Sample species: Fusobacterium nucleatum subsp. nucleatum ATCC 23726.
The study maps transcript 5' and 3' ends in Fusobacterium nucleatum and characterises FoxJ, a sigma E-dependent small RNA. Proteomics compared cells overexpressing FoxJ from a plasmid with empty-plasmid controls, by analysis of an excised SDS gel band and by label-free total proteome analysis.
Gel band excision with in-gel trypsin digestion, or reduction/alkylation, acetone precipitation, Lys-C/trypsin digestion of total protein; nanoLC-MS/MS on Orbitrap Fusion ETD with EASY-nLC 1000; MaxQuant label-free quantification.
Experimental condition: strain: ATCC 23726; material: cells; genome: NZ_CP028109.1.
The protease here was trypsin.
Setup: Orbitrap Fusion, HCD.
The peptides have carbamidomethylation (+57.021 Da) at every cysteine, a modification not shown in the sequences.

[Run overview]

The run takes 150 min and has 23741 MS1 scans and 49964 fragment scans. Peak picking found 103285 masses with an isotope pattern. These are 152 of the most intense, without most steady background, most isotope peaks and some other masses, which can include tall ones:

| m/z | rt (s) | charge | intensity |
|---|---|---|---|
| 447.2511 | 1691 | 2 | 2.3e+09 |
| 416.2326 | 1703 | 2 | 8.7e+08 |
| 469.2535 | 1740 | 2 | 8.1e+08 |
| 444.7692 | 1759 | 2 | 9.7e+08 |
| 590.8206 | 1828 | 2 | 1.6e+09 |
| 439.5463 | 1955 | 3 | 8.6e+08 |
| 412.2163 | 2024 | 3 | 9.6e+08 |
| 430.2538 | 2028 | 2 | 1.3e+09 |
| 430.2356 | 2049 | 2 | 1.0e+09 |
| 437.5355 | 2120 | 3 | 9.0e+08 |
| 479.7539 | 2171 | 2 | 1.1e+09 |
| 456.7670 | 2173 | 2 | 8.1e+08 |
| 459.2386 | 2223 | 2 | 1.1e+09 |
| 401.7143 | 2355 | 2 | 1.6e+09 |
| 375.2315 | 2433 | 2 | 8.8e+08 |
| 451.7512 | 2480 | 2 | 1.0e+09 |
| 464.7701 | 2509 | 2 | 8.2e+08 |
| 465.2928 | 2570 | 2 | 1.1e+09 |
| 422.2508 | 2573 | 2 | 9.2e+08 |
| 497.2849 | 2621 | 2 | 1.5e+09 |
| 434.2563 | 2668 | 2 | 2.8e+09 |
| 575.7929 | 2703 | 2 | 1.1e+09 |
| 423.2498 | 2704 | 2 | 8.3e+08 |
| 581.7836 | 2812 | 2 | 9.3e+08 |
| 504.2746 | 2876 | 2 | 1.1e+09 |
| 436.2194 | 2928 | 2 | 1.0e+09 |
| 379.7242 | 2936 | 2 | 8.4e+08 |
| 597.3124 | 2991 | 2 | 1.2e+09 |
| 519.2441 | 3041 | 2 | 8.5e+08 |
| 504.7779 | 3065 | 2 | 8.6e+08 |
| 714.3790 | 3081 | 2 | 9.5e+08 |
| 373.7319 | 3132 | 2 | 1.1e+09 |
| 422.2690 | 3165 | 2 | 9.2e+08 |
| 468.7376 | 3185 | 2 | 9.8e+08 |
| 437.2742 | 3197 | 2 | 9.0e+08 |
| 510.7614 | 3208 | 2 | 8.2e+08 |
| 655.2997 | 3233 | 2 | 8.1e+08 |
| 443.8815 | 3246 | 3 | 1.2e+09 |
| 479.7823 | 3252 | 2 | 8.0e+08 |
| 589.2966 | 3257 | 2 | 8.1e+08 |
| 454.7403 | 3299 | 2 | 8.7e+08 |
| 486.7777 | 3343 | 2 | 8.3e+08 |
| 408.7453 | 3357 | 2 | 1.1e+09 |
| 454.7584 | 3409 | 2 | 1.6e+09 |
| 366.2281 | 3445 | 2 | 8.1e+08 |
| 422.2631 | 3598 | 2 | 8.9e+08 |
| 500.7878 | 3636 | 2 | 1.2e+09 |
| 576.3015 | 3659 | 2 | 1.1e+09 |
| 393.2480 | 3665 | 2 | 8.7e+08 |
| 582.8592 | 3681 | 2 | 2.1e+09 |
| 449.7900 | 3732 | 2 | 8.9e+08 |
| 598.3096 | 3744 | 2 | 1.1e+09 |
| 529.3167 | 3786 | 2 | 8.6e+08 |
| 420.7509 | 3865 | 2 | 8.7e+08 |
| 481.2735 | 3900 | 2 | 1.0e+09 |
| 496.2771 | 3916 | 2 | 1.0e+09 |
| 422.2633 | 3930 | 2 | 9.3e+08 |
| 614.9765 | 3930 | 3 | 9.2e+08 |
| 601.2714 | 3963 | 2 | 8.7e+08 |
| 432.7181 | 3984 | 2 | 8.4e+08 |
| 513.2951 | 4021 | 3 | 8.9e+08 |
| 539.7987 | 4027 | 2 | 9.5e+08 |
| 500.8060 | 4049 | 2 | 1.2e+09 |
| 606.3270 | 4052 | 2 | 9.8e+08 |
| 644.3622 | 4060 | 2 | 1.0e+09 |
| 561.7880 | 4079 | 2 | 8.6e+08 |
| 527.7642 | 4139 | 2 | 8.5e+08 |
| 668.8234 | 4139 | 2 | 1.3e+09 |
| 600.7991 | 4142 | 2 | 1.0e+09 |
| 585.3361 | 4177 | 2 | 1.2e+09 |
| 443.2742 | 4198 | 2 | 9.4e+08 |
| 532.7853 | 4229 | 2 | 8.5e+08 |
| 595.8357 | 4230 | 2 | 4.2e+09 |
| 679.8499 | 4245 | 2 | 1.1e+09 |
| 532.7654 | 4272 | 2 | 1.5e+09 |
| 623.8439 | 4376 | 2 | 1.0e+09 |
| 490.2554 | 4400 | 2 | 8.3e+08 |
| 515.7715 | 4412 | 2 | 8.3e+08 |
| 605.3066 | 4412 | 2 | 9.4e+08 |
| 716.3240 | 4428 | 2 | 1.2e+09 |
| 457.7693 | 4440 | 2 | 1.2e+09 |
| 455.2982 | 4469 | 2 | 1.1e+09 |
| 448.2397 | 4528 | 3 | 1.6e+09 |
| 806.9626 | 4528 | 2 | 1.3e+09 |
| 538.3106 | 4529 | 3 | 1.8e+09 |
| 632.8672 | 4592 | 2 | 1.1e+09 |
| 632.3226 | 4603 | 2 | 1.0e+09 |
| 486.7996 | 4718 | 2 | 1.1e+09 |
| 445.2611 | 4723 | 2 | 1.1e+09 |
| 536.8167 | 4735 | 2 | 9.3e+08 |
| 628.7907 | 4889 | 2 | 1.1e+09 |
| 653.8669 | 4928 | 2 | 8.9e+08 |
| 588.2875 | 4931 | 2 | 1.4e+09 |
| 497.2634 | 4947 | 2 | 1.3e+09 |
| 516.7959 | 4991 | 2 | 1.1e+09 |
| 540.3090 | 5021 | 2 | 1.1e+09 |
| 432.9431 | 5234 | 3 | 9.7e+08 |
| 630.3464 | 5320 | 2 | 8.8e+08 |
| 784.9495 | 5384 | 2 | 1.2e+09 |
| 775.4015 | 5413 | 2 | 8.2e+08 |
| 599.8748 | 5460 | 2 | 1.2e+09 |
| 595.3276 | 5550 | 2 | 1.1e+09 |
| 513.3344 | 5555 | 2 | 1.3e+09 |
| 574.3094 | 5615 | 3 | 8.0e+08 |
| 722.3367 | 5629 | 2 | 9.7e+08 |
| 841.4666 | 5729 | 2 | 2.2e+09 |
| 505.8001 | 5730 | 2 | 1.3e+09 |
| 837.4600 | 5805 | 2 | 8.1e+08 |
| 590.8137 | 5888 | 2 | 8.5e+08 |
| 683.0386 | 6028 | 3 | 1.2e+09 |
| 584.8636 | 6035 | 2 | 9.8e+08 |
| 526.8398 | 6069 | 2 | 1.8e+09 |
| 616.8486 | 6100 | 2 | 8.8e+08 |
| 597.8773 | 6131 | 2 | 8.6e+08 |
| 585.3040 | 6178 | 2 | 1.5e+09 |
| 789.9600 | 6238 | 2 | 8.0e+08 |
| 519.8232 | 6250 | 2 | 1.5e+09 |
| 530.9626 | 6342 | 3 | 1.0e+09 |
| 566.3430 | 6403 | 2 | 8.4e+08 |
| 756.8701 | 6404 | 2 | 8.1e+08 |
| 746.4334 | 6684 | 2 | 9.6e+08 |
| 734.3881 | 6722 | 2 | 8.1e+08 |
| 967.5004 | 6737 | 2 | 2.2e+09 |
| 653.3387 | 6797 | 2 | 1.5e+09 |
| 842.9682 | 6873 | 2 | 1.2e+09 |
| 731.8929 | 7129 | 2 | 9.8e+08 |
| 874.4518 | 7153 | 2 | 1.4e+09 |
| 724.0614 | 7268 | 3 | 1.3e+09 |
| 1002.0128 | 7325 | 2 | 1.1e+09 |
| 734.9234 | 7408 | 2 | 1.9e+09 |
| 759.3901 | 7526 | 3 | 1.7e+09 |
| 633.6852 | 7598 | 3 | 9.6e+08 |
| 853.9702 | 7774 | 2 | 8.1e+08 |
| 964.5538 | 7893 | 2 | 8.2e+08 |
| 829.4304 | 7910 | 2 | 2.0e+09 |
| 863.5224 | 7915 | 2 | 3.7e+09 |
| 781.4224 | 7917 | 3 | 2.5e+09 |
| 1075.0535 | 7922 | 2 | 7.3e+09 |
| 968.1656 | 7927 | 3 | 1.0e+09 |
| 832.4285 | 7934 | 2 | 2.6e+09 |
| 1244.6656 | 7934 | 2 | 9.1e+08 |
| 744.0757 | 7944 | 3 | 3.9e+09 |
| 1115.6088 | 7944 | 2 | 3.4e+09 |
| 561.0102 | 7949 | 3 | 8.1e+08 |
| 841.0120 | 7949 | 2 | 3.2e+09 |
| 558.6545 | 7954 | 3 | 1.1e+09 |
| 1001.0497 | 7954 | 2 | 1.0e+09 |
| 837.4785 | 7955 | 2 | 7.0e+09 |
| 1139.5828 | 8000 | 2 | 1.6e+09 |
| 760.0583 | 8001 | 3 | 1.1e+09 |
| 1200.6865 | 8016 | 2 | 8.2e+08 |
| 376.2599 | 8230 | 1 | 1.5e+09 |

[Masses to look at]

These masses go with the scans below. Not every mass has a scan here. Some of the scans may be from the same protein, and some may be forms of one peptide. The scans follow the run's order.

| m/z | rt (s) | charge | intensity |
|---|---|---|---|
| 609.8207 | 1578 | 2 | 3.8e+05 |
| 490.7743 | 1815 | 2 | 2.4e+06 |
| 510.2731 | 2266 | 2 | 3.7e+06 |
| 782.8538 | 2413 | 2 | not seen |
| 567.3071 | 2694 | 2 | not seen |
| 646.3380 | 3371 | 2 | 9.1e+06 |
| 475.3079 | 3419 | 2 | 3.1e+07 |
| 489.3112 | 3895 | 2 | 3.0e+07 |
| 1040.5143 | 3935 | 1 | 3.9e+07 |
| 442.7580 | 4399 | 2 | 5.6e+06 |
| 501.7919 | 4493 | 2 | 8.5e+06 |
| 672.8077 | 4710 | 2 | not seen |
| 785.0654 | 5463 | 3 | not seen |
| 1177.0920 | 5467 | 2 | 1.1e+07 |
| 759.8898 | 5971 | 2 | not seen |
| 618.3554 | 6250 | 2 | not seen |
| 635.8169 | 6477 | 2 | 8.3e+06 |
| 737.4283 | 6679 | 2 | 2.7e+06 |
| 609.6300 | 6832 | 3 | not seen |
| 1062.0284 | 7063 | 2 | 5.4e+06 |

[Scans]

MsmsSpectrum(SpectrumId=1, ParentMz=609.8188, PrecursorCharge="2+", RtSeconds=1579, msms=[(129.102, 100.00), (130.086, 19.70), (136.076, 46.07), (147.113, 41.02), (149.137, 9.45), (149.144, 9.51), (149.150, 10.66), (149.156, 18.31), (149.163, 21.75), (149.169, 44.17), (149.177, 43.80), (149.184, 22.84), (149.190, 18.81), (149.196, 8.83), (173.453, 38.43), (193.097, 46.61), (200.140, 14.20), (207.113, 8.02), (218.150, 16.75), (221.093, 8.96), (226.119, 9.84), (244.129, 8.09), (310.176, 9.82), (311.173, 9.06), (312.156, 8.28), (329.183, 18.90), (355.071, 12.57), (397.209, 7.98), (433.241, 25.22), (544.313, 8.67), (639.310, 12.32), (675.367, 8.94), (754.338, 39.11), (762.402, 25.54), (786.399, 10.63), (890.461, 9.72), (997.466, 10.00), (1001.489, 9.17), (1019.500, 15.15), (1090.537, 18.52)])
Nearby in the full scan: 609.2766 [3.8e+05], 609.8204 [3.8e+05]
Best match: unassigned

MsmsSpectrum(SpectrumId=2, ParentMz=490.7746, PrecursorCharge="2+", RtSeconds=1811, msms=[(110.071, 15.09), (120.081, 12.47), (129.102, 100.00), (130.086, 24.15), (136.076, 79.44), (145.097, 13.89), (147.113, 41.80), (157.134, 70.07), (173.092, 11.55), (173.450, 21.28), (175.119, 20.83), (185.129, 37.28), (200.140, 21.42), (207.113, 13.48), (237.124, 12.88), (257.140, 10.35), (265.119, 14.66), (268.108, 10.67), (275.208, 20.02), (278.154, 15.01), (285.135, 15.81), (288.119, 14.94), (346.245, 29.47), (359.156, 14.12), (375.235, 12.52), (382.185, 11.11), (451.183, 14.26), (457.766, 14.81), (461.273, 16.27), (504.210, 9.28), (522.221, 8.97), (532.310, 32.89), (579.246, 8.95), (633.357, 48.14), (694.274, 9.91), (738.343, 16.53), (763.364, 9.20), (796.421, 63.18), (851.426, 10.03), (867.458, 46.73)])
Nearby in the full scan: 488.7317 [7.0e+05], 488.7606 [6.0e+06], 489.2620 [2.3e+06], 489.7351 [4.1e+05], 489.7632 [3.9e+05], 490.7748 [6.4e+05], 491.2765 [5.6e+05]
Best match: IAYTADAKK
Match confidence: 0.99
Runners-up: none
Identified fragments: y1-18 129.10 | y1-17 130.09 | Y immonium 136.08 | internal-TA-28 145.10 | y1 147.11 | a2 157.13 | internal-TA 173.09 | b2 185.13 | internal-AK 200.14 | internal-YT-28 237.12 | internal-YT 265.12 | y2 275.21 | internal-TAD 288.12 | y3 346.25 | internal-TADA 359.16 | internal-YTAD 451.18 | y4 461.27 | y5 532.31 | y6 633.36 | y7 796.42 | y8 867.46

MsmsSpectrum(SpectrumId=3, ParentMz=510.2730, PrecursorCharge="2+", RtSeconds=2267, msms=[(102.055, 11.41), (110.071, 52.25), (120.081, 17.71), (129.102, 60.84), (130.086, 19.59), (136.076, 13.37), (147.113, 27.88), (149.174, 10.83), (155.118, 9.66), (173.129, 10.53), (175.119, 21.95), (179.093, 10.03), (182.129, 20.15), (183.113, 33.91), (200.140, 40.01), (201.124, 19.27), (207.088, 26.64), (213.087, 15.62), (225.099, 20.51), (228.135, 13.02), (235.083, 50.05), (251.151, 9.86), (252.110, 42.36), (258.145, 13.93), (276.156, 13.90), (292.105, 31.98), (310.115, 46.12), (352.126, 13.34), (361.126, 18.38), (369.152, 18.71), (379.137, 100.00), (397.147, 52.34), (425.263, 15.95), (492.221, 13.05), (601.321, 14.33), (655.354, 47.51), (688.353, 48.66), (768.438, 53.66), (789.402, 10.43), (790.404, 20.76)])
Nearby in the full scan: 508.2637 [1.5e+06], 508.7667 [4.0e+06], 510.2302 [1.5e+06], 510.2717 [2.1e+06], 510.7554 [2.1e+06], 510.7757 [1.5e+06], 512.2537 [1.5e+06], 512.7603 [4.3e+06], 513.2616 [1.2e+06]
Best match: NHLTEHLR
Match confidence: 0.95
Runners-up: none
Identified fragments: E immonium 102.06 | H immonium 110.07 | y1 175.12 | b2-17 235.08 | b2 252.11 | y3 425.26 | y5 655.35 | y6 768.44

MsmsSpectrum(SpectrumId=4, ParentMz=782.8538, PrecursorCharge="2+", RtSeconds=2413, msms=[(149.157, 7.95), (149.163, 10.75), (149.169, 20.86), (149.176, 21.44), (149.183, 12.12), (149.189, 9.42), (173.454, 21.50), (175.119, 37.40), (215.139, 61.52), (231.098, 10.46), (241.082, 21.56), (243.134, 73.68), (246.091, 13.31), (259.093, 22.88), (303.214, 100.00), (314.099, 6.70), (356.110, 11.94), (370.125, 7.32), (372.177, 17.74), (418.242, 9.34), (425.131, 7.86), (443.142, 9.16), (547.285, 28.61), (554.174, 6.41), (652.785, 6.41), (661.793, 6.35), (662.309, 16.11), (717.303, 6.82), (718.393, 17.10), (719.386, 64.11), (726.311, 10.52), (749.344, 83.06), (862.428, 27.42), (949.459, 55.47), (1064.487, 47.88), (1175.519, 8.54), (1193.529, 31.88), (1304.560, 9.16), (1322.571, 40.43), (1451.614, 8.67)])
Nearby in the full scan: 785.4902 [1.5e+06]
Best match: IEEEDSLSDEDKR
Match confidence: 0.99
Runners-up: none
Identified fragments: y1 175.12 | a2 215.14 | internal-EE-28 231.10 | internal-EE-18 241.08 | b2 243.13 | internal-EE 259.09 | y2 303.21 | b3 372.18 | y3 418.24 | y4 547.29 | y11-18^2+ 652.79 | y11^2+ 661.79 | y5 662.31 | y12-18^2+ 717.30 | y12^2+ 726.31 | y6 749.34 | y7 862.43 | y8 949.46 | y9 1064.49 | y10-18 1175.52 | y10 1193.53 | y11-18 1304.56 | y11 1322.57 | y12 1451.61

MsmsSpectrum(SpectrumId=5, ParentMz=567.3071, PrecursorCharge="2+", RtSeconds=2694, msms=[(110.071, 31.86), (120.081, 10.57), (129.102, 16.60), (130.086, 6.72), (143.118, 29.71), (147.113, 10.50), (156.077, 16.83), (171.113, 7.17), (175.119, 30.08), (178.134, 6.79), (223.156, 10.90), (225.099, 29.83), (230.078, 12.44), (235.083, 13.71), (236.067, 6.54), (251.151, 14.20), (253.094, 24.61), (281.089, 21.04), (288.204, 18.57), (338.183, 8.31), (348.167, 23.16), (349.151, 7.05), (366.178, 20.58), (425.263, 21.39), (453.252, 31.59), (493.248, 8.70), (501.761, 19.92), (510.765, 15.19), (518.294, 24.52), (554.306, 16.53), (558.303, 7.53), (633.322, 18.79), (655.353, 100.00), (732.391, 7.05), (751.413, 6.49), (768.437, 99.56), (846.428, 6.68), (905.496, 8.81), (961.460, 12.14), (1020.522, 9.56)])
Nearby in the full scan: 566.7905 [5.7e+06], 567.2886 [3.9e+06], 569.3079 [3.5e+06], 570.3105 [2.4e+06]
Against scan 3, the neutral mass is about 114.07 Da heavier. The peaks in common include scan 3's y1, y3, y5 and y6. Shifted by that mass: that scan's b2 to 366.18 (b3 here).
Best match: IN(+0.98)HLTEHLR
Match confidence: 0.99
Runners-up: none
Identified fragments: H immonium 110.07 | y1 175.12 | internal-HL-28 223.16 | internal-N(+0.98)H-28 225.10 | internal-HL 251.15 | internal-N(+0.98)H 253.09 | y2 288.20 | a3 338.18 | b3-18 348.17 | b3-17 349.15 | b3 366.18 | y3 425.26 | y7^2+ 453.25 | y8-18^2+ 501.76 | y8^2+ 510.77 | y4 554.31 | precursor-18^2+ 558.30 | y5 655.35 | y6-17 751.41 | y6 768.44 | y7 905.50 | y8 1020.52

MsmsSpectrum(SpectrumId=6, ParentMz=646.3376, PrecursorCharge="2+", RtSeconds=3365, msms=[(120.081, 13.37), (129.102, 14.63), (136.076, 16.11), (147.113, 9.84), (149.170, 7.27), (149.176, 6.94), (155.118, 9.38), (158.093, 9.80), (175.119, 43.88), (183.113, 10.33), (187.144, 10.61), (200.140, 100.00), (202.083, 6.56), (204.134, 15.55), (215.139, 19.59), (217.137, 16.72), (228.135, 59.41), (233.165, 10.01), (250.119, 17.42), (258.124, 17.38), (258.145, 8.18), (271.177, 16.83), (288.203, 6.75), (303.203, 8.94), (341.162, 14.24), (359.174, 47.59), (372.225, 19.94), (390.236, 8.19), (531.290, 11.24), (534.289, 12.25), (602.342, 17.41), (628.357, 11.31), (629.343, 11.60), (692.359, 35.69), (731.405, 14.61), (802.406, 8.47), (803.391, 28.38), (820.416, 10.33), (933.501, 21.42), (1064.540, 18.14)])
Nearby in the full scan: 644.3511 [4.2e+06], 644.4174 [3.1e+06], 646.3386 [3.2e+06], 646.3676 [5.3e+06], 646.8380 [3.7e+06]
Best match: NIMIQGTGSSVGK
Match confidence: 0.99
Runners-up: none
Identified fragments: y1-18 129.10 | y1 147.11 | a2 200.14 | y2 204.13 | b2 228.14 | y3 303.20 | b3-18 341.16 | b3 359.17 | y4-18 372.23 | y4 390.24 | y6 534.29 | y8 692.36 | y9-18 802.41 | y9-17 803.39 | y9 820.42 | y10 933.50 | y11 1064.54

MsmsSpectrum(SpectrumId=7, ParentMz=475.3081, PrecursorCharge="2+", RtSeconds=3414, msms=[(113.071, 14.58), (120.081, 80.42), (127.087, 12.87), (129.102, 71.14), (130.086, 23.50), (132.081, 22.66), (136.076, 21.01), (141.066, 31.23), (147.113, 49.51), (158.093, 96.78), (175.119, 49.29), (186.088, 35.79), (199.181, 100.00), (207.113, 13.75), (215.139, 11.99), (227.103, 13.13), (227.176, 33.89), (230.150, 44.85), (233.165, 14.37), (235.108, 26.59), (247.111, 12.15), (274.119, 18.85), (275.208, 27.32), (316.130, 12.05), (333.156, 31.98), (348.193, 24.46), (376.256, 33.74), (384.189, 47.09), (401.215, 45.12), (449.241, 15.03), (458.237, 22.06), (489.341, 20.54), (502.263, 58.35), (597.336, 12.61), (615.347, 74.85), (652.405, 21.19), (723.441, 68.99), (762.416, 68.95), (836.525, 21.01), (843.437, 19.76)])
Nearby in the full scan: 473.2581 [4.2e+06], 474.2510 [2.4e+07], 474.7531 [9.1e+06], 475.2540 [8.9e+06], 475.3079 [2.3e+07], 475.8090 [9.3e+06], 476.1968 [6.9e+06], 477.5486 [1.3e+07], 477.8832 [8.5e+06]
Best match: LLAYLTKK
Match confidence: 0.99
Runners-up: none
Identified fragments: y1-18 129.10 | y1-17 130.09 | Y immonium 136.08 | y1 147.11 | a2 199.18 | b2 227.18 | y2 275.21 | internal-LAY 348.19 | y3 376.26 | internal-AYLT 449.24 | y4 489.34 | y5 652.41 | y6 723.44 | y7 836.53
Likely interfering peptide: NAFLTPER/2 at m/z 474.25, with y1 175.12 | b2 186.09 | b3 333.16 | y3 401.22 | y4 502.26 | y5 615.35 | y6 762.42

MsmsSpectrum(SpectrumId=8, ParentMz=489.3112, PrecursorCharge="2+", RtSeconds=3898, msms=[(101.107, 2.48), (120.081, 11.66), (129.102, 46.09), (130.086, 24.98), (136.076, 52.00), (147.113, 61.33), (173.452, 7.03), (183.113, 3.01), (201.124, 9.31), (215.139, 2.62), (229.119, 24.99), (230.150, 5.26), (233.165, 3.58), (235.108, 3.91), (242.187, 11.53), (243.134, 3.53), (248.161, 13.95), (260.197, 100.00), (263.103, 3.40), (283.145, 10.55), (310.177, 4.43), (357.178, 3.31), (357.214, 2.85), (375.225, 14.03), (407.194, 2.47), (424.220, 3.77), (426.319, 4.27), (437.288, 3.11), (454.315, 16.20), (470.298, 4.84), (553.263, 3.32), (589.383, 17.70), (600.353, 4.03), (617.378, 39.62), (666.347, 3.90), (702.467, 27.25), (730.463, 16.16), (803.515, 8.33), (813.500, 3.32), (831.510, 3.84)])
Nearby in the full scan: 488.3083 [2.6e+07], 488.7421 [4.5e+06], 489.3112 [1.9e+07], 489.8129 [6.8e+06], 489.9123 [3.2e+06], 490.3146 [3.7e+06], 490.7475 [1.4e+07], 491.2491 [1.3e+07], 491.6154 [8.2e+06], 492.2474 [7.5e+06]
Best match: RLLAYLTK
Match confidence: 0.99
Runners-up: none
Identified fragments: K immonium 101.11 | y1-18 129.10 | y1-17 130.09 | Y immonium 136.08 | y1 147.11 | internal-LT 215.14 | y2-18 230.15 | internal-AY 235.11 | y2 248.16 | a4 426.32 | b4-17 437.29 | b4 454.32 | a5 589.38 | b5-17 600.35 | b5 617.38 | a6 702.47 | b6 730.46 | a7 803.52 | b7-18 813.50 | b7 831.51

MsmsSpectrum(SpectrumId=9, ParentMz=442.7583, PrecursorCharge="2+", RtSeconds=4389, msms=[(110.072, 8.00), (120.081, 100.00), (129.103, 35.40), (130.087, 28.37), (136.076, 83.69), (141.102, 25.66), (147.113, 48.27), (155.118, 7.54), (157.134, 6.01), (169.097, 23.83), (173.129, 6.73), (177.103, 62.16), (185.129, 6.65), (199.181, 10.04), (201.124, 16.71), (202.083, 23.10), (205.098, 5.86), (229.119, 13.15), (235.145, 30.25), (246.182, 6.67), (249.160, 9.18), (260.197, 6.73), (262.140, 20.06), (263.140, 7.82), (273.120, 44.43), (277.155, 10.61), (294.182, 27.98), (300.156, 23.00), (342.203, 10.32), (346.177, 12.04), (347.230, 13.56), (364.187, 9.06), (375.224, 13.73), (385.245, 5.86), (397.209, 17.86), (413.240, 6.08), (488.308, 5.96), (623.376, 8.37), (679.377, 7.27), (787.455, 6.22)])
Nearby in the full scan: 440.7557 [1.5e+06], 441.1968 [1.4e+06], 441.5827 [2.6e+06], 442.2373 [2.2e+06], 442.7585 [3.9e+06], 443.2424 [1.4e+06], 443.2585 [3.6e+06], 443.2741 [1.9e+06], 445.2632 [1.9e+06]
Best match: PAIDILDK
Match confidence: 0.99
Runners-up: none
Identified fragments: y1-18 129.10 | y1-17 130.09 | a2 141.10 | y1 147.11 | b2 169.10 | y2 262.14 | internal-AID 300.16 | internal-IDI 342.20 | y3 375.22 | b4 397.21 | internal-AIDI 413.24 | y4 488.31 | b6 623.38 | y7 787.46

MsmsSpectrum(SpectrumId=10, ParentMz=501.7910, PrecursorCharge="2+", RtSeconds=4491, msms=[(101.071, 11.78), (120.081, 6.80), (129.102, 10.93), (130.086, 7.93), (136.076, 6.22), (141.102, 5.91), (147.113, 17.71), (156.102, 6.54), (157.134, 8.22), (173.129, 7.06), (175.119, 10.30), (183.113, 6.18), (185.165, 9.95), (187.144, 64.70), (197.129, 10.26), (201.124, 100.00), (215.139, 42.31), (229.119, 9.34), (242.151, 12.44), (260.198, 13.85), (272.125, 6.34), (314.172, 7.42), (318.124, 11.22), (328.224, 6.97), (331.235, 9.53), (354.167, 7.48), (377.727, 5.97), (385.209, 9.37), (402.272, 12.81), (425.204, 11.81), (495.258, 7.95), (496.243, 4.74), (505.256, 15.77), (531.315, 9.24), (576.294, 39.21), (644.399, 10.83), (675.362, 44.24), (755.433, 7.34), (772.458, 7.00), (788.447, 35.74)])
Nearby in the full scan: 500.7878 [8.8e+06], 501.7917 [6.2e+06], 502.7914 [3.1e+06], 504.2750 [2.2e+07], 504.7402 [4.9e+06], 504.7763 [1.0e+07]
Best match: TLIVAGLCR
Match confidence: 0.99
Runners-up: none
Identified fragments: y1 175.12 | a2 187.14 | b2-18 197.13 | b2 215.14 | internal-AGL 242.15 | y2-17 318.12 | b3 328.22 | y4 505.26 | y5 576.29 | y6 675.36 | y7 788.45
Likely interfering peptide: DIQLEAAIK/2 at m/z 500.79, with y1 147.11 | b2 229.12 | y2 260.20 | y3 331.24 | y4 402.27 | y5 531.32 | y6 644.40 | y7 772.46

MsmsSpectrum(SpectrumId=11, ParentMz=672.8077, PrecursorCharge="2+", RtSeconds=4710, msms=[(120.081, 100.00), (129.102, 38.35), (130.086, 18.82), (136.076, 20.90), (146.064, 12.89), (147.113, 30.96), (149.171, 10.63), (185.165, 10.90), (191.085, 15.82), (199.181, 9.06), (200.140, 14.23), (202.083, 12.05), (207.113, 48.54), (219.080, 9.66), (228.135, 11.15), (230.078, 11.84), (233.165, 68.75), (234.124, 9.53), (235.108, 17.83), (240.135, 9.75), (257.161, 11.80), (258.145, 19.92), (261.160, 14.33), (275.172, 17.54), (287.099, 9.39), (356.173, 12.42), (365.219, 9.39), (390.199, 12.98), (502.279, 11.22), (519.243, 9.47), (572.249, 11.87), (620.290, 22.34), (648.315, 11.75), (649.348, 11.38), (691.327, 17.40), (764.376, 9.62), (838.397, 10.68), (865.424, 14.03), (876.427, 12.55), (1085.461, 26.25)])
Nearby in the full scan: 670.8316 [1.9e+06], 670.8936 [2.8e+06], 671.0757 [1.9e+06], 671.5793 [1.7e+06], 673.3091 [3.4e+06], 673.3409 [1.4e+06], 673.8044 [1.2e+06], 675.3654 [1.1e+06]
Best match: MSNFTDFHAFK
Match confidence: 0.99
Runners-up: none
Identified fragments: F immonium 120.08 | y1-18 129.10 | y1-17 130.09 | y1 147.11 | a2 191.09 | b2 219.08 | internal-FHA 356.17 | y3 365.22 | y4 502.28 | y5 649.35 | y6 764.38 | y7 865.42

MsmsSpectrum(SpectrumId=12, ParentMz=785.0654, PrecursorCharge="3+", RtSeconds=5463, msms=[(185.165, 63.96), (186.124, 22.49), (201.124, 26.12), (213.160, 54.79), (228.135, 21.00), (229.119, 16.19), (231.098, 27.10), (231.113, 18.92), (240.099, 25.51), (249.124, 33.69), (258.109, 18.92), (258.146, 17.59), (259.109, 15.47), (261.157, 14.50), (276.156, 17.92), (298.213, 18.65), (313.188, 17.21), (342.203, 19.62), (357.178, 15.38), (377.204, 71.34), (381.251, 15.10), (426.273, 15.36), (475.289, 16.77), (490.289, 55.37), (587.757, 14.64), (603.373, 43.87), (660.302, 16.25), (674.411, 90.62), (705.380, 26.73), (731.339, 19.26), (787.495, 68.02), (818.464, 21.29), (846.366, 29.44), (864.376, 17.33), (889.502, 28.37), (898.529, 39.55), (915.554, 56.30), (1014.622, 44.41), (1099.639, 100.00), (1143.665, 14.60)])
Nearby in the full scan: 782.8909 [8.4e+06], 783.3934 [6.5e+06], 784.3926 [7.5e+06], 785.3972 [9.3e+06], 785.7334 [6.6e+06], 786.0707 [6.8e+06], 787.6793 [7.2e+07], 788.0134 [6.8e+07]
Best match: EFGKSEADTGSTEVQIALLTEK
Match confidence: 0.90
Runners-up: none
Identified fragments: internal-GK 186.12 | internal-EV-28 201.12 | internal-VQ 228.14 | internal-EV 229.12 | internal-TE 231.10 | a2 249.12 | y2-18 258.15 | b2-18 259.11 | y2 276.16 | internal-IAL 298.21 | internal-QIA 313.19 | internal-EVQ 357.18 | y3 377.20 | internal-QIAL 426.27 | y4 490.29 | y5 603.37 | b6-18 660.30 | y6 674.41 | b7-18 731.34 | y7 787.50 | b8-18 846.37 | b8 864.38 | y8-17 898.53 | y8 915.55 | y9 1014.62 | y10 1143.67
Likely interfering peptide: IVEQPLALTETLNK/2 at m/z 784.95, with b2 213.16 | y2 261.16 | b3 342.20 | y4 475.29 | y6 705.38 | y7 818.46 | y8 889.50 | y10 1099.64

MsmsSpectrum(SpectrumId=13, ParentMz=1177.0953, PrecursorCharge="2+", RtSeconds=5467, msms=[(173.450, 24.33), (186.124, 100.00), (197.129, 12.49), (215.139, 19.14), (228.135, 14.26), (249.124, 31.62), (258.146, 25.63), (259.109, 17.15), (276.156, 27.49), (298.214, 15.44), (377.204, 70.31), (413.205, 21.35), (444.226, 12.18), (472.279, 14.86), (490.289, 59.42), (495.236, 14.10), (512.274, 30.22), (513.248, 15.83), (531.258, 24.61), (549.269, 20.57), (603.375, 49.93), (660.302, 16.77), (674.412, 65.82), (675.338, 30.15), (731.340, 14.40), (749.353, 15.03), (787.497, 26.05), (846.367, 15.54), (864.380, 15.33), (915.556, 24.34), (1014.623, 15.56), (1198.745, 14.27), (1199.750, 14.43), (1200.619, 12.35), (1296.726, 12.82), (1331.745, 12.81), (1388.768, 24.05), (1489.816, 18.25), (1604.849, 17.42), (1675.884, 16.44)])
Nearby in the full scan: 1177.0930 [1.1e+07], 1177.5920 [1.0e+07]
Same neutral mass as scan 12, at another charge and at about the same time. Recurring here: that scan's y2, y3, y4, y5, y6, y7, y8 and y9.
Best match: EFGKSEADTGSTEVQIALLTEK
Match confidence: 0.99
Runners-up: none
Identified fragments: internal-GK 186.12 | internal-LT-18 197.13 | internal-LT 215.14 | internal-VQ 228.14 | a2 249.12 | y2-18 258.15 | b2-18 259.11 | y2 276.16 | internal-IAL 298.21 | y3 377.20 | b4-18 444.23 | y4-18 472.28 | y4 490.29 | b5-18 531.26 | b5 549.27 | y5 603.38 | b6-18 660.30 | y6 674.41 | b7-18 731.34 | b7 749.35 | y7 787.50 | b8-18 846.37 | b8 864.38 | y8 915.56 | y9 1014.62 | y12 1331.75 | y13 1388.77 | y14 1489.82 | y15 1604.85 | y16 1675.88

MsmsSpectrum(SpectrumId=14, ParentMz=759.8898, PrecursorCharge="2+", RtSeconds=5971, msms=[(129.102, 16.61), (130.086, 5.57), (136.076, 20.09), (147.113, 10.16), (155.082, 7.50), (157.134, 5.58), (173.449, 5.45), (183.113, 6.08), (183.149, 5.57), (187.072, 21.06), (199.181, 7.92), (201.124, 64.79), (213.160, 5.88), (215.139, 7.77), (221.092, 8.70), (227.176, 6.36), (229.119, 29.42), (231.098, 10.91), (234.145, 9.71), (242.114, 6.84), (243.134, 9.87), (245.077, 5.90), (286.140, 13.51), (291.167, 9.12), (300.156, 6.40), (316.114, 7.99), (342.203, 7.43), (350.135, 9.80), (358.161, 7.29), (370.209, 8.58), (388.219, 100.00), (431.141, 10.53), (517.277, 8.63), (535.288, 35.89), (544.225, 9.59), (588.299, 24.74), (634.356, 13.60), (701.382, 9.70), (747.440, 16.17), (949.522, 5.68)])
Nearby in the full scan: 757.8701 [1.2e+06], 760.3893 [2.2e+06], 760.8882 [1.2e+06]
Best match: DLGEEDIIVFPGSK
Match confidence: 0.99
Runners-up: none
Identified fragments: y1-18 129.10 | y1-17 130.09 | y1 147.11 | internal-PG 155.08 | internal-GE 187.07 | internal-II-28 199.18 | a2 201.12 | internal-IV 213.16 | internal-II 227.18 | b2 229.12 | y2 234.15 | internal-PGS 242.11 | internal-ED 245.08 | b3 286.14 | y3 291.17 | internal-LGE 300.16 | internal-GEE 316.11 | internal-DII 342.20 | internal-EDI 358.16 | y4-18 370.21 | y4 388.22 | internal-GEED 431.14 | y5-18 517.28 | y5 535.29 | b5 544.23 | y6 634.36 | y7 747.44

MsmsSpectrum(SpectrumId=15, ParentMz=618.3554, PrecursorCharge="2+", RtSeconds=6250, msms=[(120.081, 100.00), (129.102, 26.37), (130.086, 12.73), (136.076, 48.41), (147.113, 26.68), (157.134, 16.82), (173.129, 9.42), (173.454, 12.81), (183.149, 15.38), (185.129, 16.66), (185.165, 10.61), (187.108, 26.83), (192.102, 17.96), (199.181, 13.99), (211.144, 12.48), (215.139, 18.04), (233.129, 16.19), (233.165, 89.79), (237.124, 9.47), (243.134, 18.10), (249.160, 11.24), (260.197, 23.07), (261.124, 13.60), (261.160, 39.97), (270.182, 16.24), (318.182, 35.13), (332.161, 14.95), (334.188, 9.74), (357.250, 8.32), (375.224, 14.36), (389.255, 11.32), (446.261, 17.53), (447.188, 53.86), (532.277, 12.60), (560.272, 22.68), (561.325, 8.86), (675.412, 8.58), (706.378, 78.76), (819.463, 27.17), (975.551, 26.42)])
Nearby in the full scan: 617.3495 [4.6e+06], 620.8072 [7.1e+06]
Best match: FLGVLPYADLK
Match confidence: 0.99
Runners-up: none
Identified fragments: F immonium 120.08 | y1-18 129.10 | y1-17 130.09 | Y immonium 136.08 | y1 147.11 | internal-LP-28 183.15 | internal-LP 211.14 | internal-PY-28 233.13 | a2 233.17 | y2 260.20 | internal-PY 261.12 | b2 261.16 | internal-LGV 270.18 | b3 318.18 | internal-PYA 332.16 | y3 375.22 | y4 446.26 | internal-PYAD 447.19 | internal-PYADL 560.27 | y6 706.38 | y7 819.46 | y9 975.55

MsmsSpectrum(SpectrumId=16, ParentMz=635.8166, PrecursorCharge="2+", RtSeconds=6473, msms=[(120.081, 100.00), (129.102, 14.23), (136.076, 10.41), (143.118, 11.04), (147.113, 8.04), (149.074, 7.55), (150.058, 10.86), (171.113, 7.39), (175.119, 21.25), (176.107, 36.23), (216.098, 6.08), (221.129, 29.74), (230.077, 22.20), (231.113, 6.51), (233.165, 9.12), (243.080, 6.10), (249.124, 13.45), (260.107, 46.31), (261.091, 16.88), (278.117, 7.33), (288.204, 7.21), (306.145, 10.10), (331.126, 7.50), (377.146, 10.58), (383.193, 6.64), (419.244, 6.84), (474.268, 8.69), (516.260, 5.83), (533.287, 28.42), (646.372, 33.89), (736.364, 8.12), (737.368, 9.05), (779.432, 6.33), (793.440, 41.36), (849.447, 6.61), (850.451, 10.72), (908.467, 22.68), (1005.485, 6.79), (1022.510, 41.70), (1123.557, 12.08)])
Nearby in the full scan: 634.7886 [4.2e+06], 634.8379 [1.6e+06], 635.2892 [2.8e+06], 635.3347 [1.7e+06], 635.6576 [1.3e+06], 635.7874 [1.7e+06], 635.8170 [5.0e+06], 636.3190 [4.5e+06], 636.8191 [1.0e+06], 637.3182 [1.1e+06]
Best match: FTNDFLNMIR
Match confidence: 0.99
Runners-up: none
Identified fragments: F immonium 120.08 | y1 175.12 | internal-TN 216.10 | a2 221.13 | internal-ND 230.08 | b2-18 231.11 | b2 249.12 | y2 288.20 | internal-TND 331.13 | internal-NDF 377.15 | y3 419.24 | y4-17 516.26 | y4 533.29 | y5 646.37 | y6 793.44 | y7 908.47 | y8-17 1005.49 | y8 1022.51 | y9 1123.56
Likely interfering peptide: SAFLIFDEGIR/2 at m/z 634.34, with b3 306.15 | y4 474.27 | y6 736.36 | y7 849.45

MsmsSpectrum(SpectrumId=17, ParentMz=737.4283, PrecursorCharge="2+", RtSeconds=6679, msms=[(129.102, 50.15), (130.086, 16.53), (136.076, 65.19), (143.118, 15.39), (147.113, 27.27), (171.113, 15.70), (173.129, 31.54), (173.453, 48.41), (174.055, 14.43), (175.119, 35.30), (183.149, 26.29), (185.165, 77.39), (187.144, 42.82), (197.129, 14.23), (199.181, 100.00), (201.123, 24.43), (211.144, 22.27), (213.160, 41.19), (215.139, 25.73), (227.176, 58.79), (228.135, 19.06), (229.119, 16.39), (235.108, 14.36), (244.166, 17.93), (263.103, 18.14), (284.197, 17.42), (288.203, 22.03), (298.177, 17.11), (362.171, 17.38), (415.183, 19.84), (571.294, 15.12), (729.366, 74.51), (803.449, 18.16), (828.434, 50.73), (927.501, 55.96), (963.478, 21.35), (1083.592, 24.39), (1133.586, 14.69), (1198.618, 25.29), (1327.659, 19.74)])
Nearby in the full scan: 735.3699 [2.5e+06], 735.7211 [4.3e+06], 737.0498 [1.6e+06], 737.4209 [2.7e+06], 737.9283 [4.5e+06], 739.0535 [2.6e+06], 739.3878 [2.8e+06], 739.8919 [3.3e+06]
Best match: IIIGICGGLQMLGK isolated at M+1
Match confidence: 0.80
Runners-up: none
Identified fragments: y1-18 129.10 | y1-17 130.09 | y1 147.11 | a2 199.18 | b2 227.18 | internal-GGL 228.14 | internal-IIG 284.20 | y8 803.45 | y9 963.48 | y11 1133.59

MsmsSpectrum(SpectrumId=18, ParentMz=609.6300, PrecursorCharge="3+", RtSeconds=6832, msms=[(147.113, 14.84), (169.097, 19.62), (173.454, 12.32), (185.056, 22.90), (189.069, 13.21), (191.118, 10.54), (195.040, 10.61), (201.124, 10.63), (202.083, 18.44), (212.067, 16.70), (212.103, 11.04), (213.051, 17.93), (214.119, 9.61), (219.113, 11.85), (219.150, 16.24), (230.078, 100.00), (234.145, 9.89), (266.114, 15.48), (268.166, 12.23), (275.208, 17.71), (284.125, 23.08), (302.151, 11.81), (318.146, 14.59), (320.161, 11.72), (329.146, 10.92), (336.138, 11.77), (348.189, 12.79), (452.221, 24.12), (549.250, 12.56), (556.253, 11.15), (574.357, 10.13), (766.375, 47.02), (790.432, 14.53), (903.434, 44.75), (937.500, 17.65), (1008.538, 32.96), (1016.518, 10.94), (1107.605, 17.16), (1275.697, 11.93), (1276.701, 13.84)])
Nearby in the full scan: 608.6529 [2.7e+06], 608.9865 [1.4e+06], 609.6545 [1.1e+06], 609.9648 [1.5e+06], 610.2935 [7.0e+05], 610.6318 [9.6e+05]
Best match: DNVFATYIHGVFDNSK
Match confidence: 0.99
Runners-up: none
Identified fragments: y1 147.11 | internal-FA-28 191.12 | a2 202.08 | b2-18 212.07 | b2-17 213.05 | internal-NV 214.12 | internal-FA 219.11 | b2 230.08 | y2 234.15 | internal-FAT-18 302.15 | internal-FAT 320.16 | b3 329.15 | y3 348.19 | y8^2+ 452.22 | y7 766.38 | y8 903.43 | y9 1016.52

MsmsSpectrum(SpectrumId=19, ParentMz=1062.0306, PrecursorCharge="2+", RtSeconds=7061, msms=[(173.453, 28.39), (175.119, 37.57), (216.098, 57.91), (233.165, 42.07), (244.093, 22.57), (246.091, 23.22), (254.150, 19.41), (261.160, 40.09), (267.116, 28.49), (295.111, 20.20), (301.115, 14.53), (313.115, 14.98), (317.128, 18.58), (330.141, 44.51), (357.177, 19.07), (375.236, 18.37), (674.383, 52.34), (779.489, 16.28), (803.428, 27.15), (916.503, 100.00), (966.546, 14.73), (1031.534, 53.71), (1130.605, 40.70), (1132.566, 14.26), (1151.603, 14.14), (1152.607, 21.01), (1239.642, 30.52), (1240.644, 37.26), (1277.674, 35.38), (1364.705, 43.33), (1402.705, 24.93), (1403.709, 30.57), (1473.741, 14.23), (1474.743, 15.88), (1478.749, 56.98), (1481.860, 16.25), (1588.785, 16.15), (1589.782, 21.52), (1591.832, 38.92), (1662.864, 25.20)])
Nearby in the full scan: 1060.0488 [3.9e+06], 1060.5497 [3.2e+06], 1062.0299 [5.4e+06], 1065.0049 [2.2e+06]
Best match: SQNMALNSFVDIEGLELSR
Match confidence: 0.99
Runners-up: none
Identified fragments: y1 175.12 | b2 216.10 | internal-NM 246.09 | b3-17 313.12 | internal-NMA 317.13 | b3 330.14 | y3 375.24 | y6 674.38 | y7 803.43 | y8 916.50 | y9 1031.53 | y10 1130.61 | y11 1277.67 | y12 1364.71 | y13 1478.75 | y14 1591.83 | y15 1662.86

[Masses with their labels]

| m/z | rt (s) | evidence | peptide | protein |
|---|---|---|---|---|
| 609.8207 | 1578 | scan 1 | not assigned | - |
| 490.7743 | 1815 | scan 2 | IAYTADAKK | cobQ |
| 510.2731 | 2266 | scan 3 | NHLTEHLR | rpsO |
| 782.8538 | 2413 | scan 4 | IEEEDSLSDEDKR | cobQ |
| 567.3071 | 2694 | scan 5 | IN(+0.98)HLTEHLR | rpsO |
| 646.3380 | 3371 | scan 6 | NIMIQGTGSSVGK | cobQ |
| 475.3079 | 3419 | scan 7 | LLAYLTKK | rpsO |
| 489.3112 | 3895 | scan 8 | RLLAYLTK | rpsO |
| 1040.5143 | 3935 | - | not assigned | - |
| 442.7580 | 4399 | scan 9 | PAIDILDK | cobQ |
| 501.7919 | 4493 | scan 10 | TLIVAGLCR | cobQ |
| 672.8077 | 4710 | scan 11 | MSNFTDFHAFK | cobQ |
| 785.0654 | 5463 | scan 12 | EFGKSEADTGSTEVQIALLTEK | rpsO |
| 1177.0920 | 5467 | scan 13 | EFGKSEADTGSTEVQIALLTEK | rpsO |
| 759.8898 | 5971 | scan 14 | DLGEEDIIVFPGSK | cobQ |
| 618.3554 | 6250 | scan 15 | FLGVLPYADLK | cobQ |
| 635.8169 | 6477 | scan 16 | FTNDFLNMIR | cobQ |
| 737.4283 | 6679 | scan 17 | IIIGICGGLQMLGK isolated at M+1 (uncertain) | cobQ, if the peptide is right |
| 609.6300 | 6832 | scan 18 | DNVFATYIHGVFDNSK | cobQ |
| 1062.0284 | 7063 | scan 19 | SQNMALNSFVDIEGLELSR | cobQ |

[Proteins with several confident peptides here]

- Scans 2, 4, 6, 9, 10, 11, 14, 15, 16, 18 and 19: 11 peptides of Cobyric acid synthase (cobQ, D5RAB2). These scans cover residues 6-27, 41-59, 97-105, 210-217, 228-251, 270-280, 295-308 and 423-448 of its 491 residues. Scan 17 may belong here too.
- Scans 3, 5, 7, 8, 12 and 13: 5 peptides of Small ribosomal subunit protein uS15 (rpsO, Q8RHN4). These scans cover residues 10-40 and 61-69 of its 85 residues.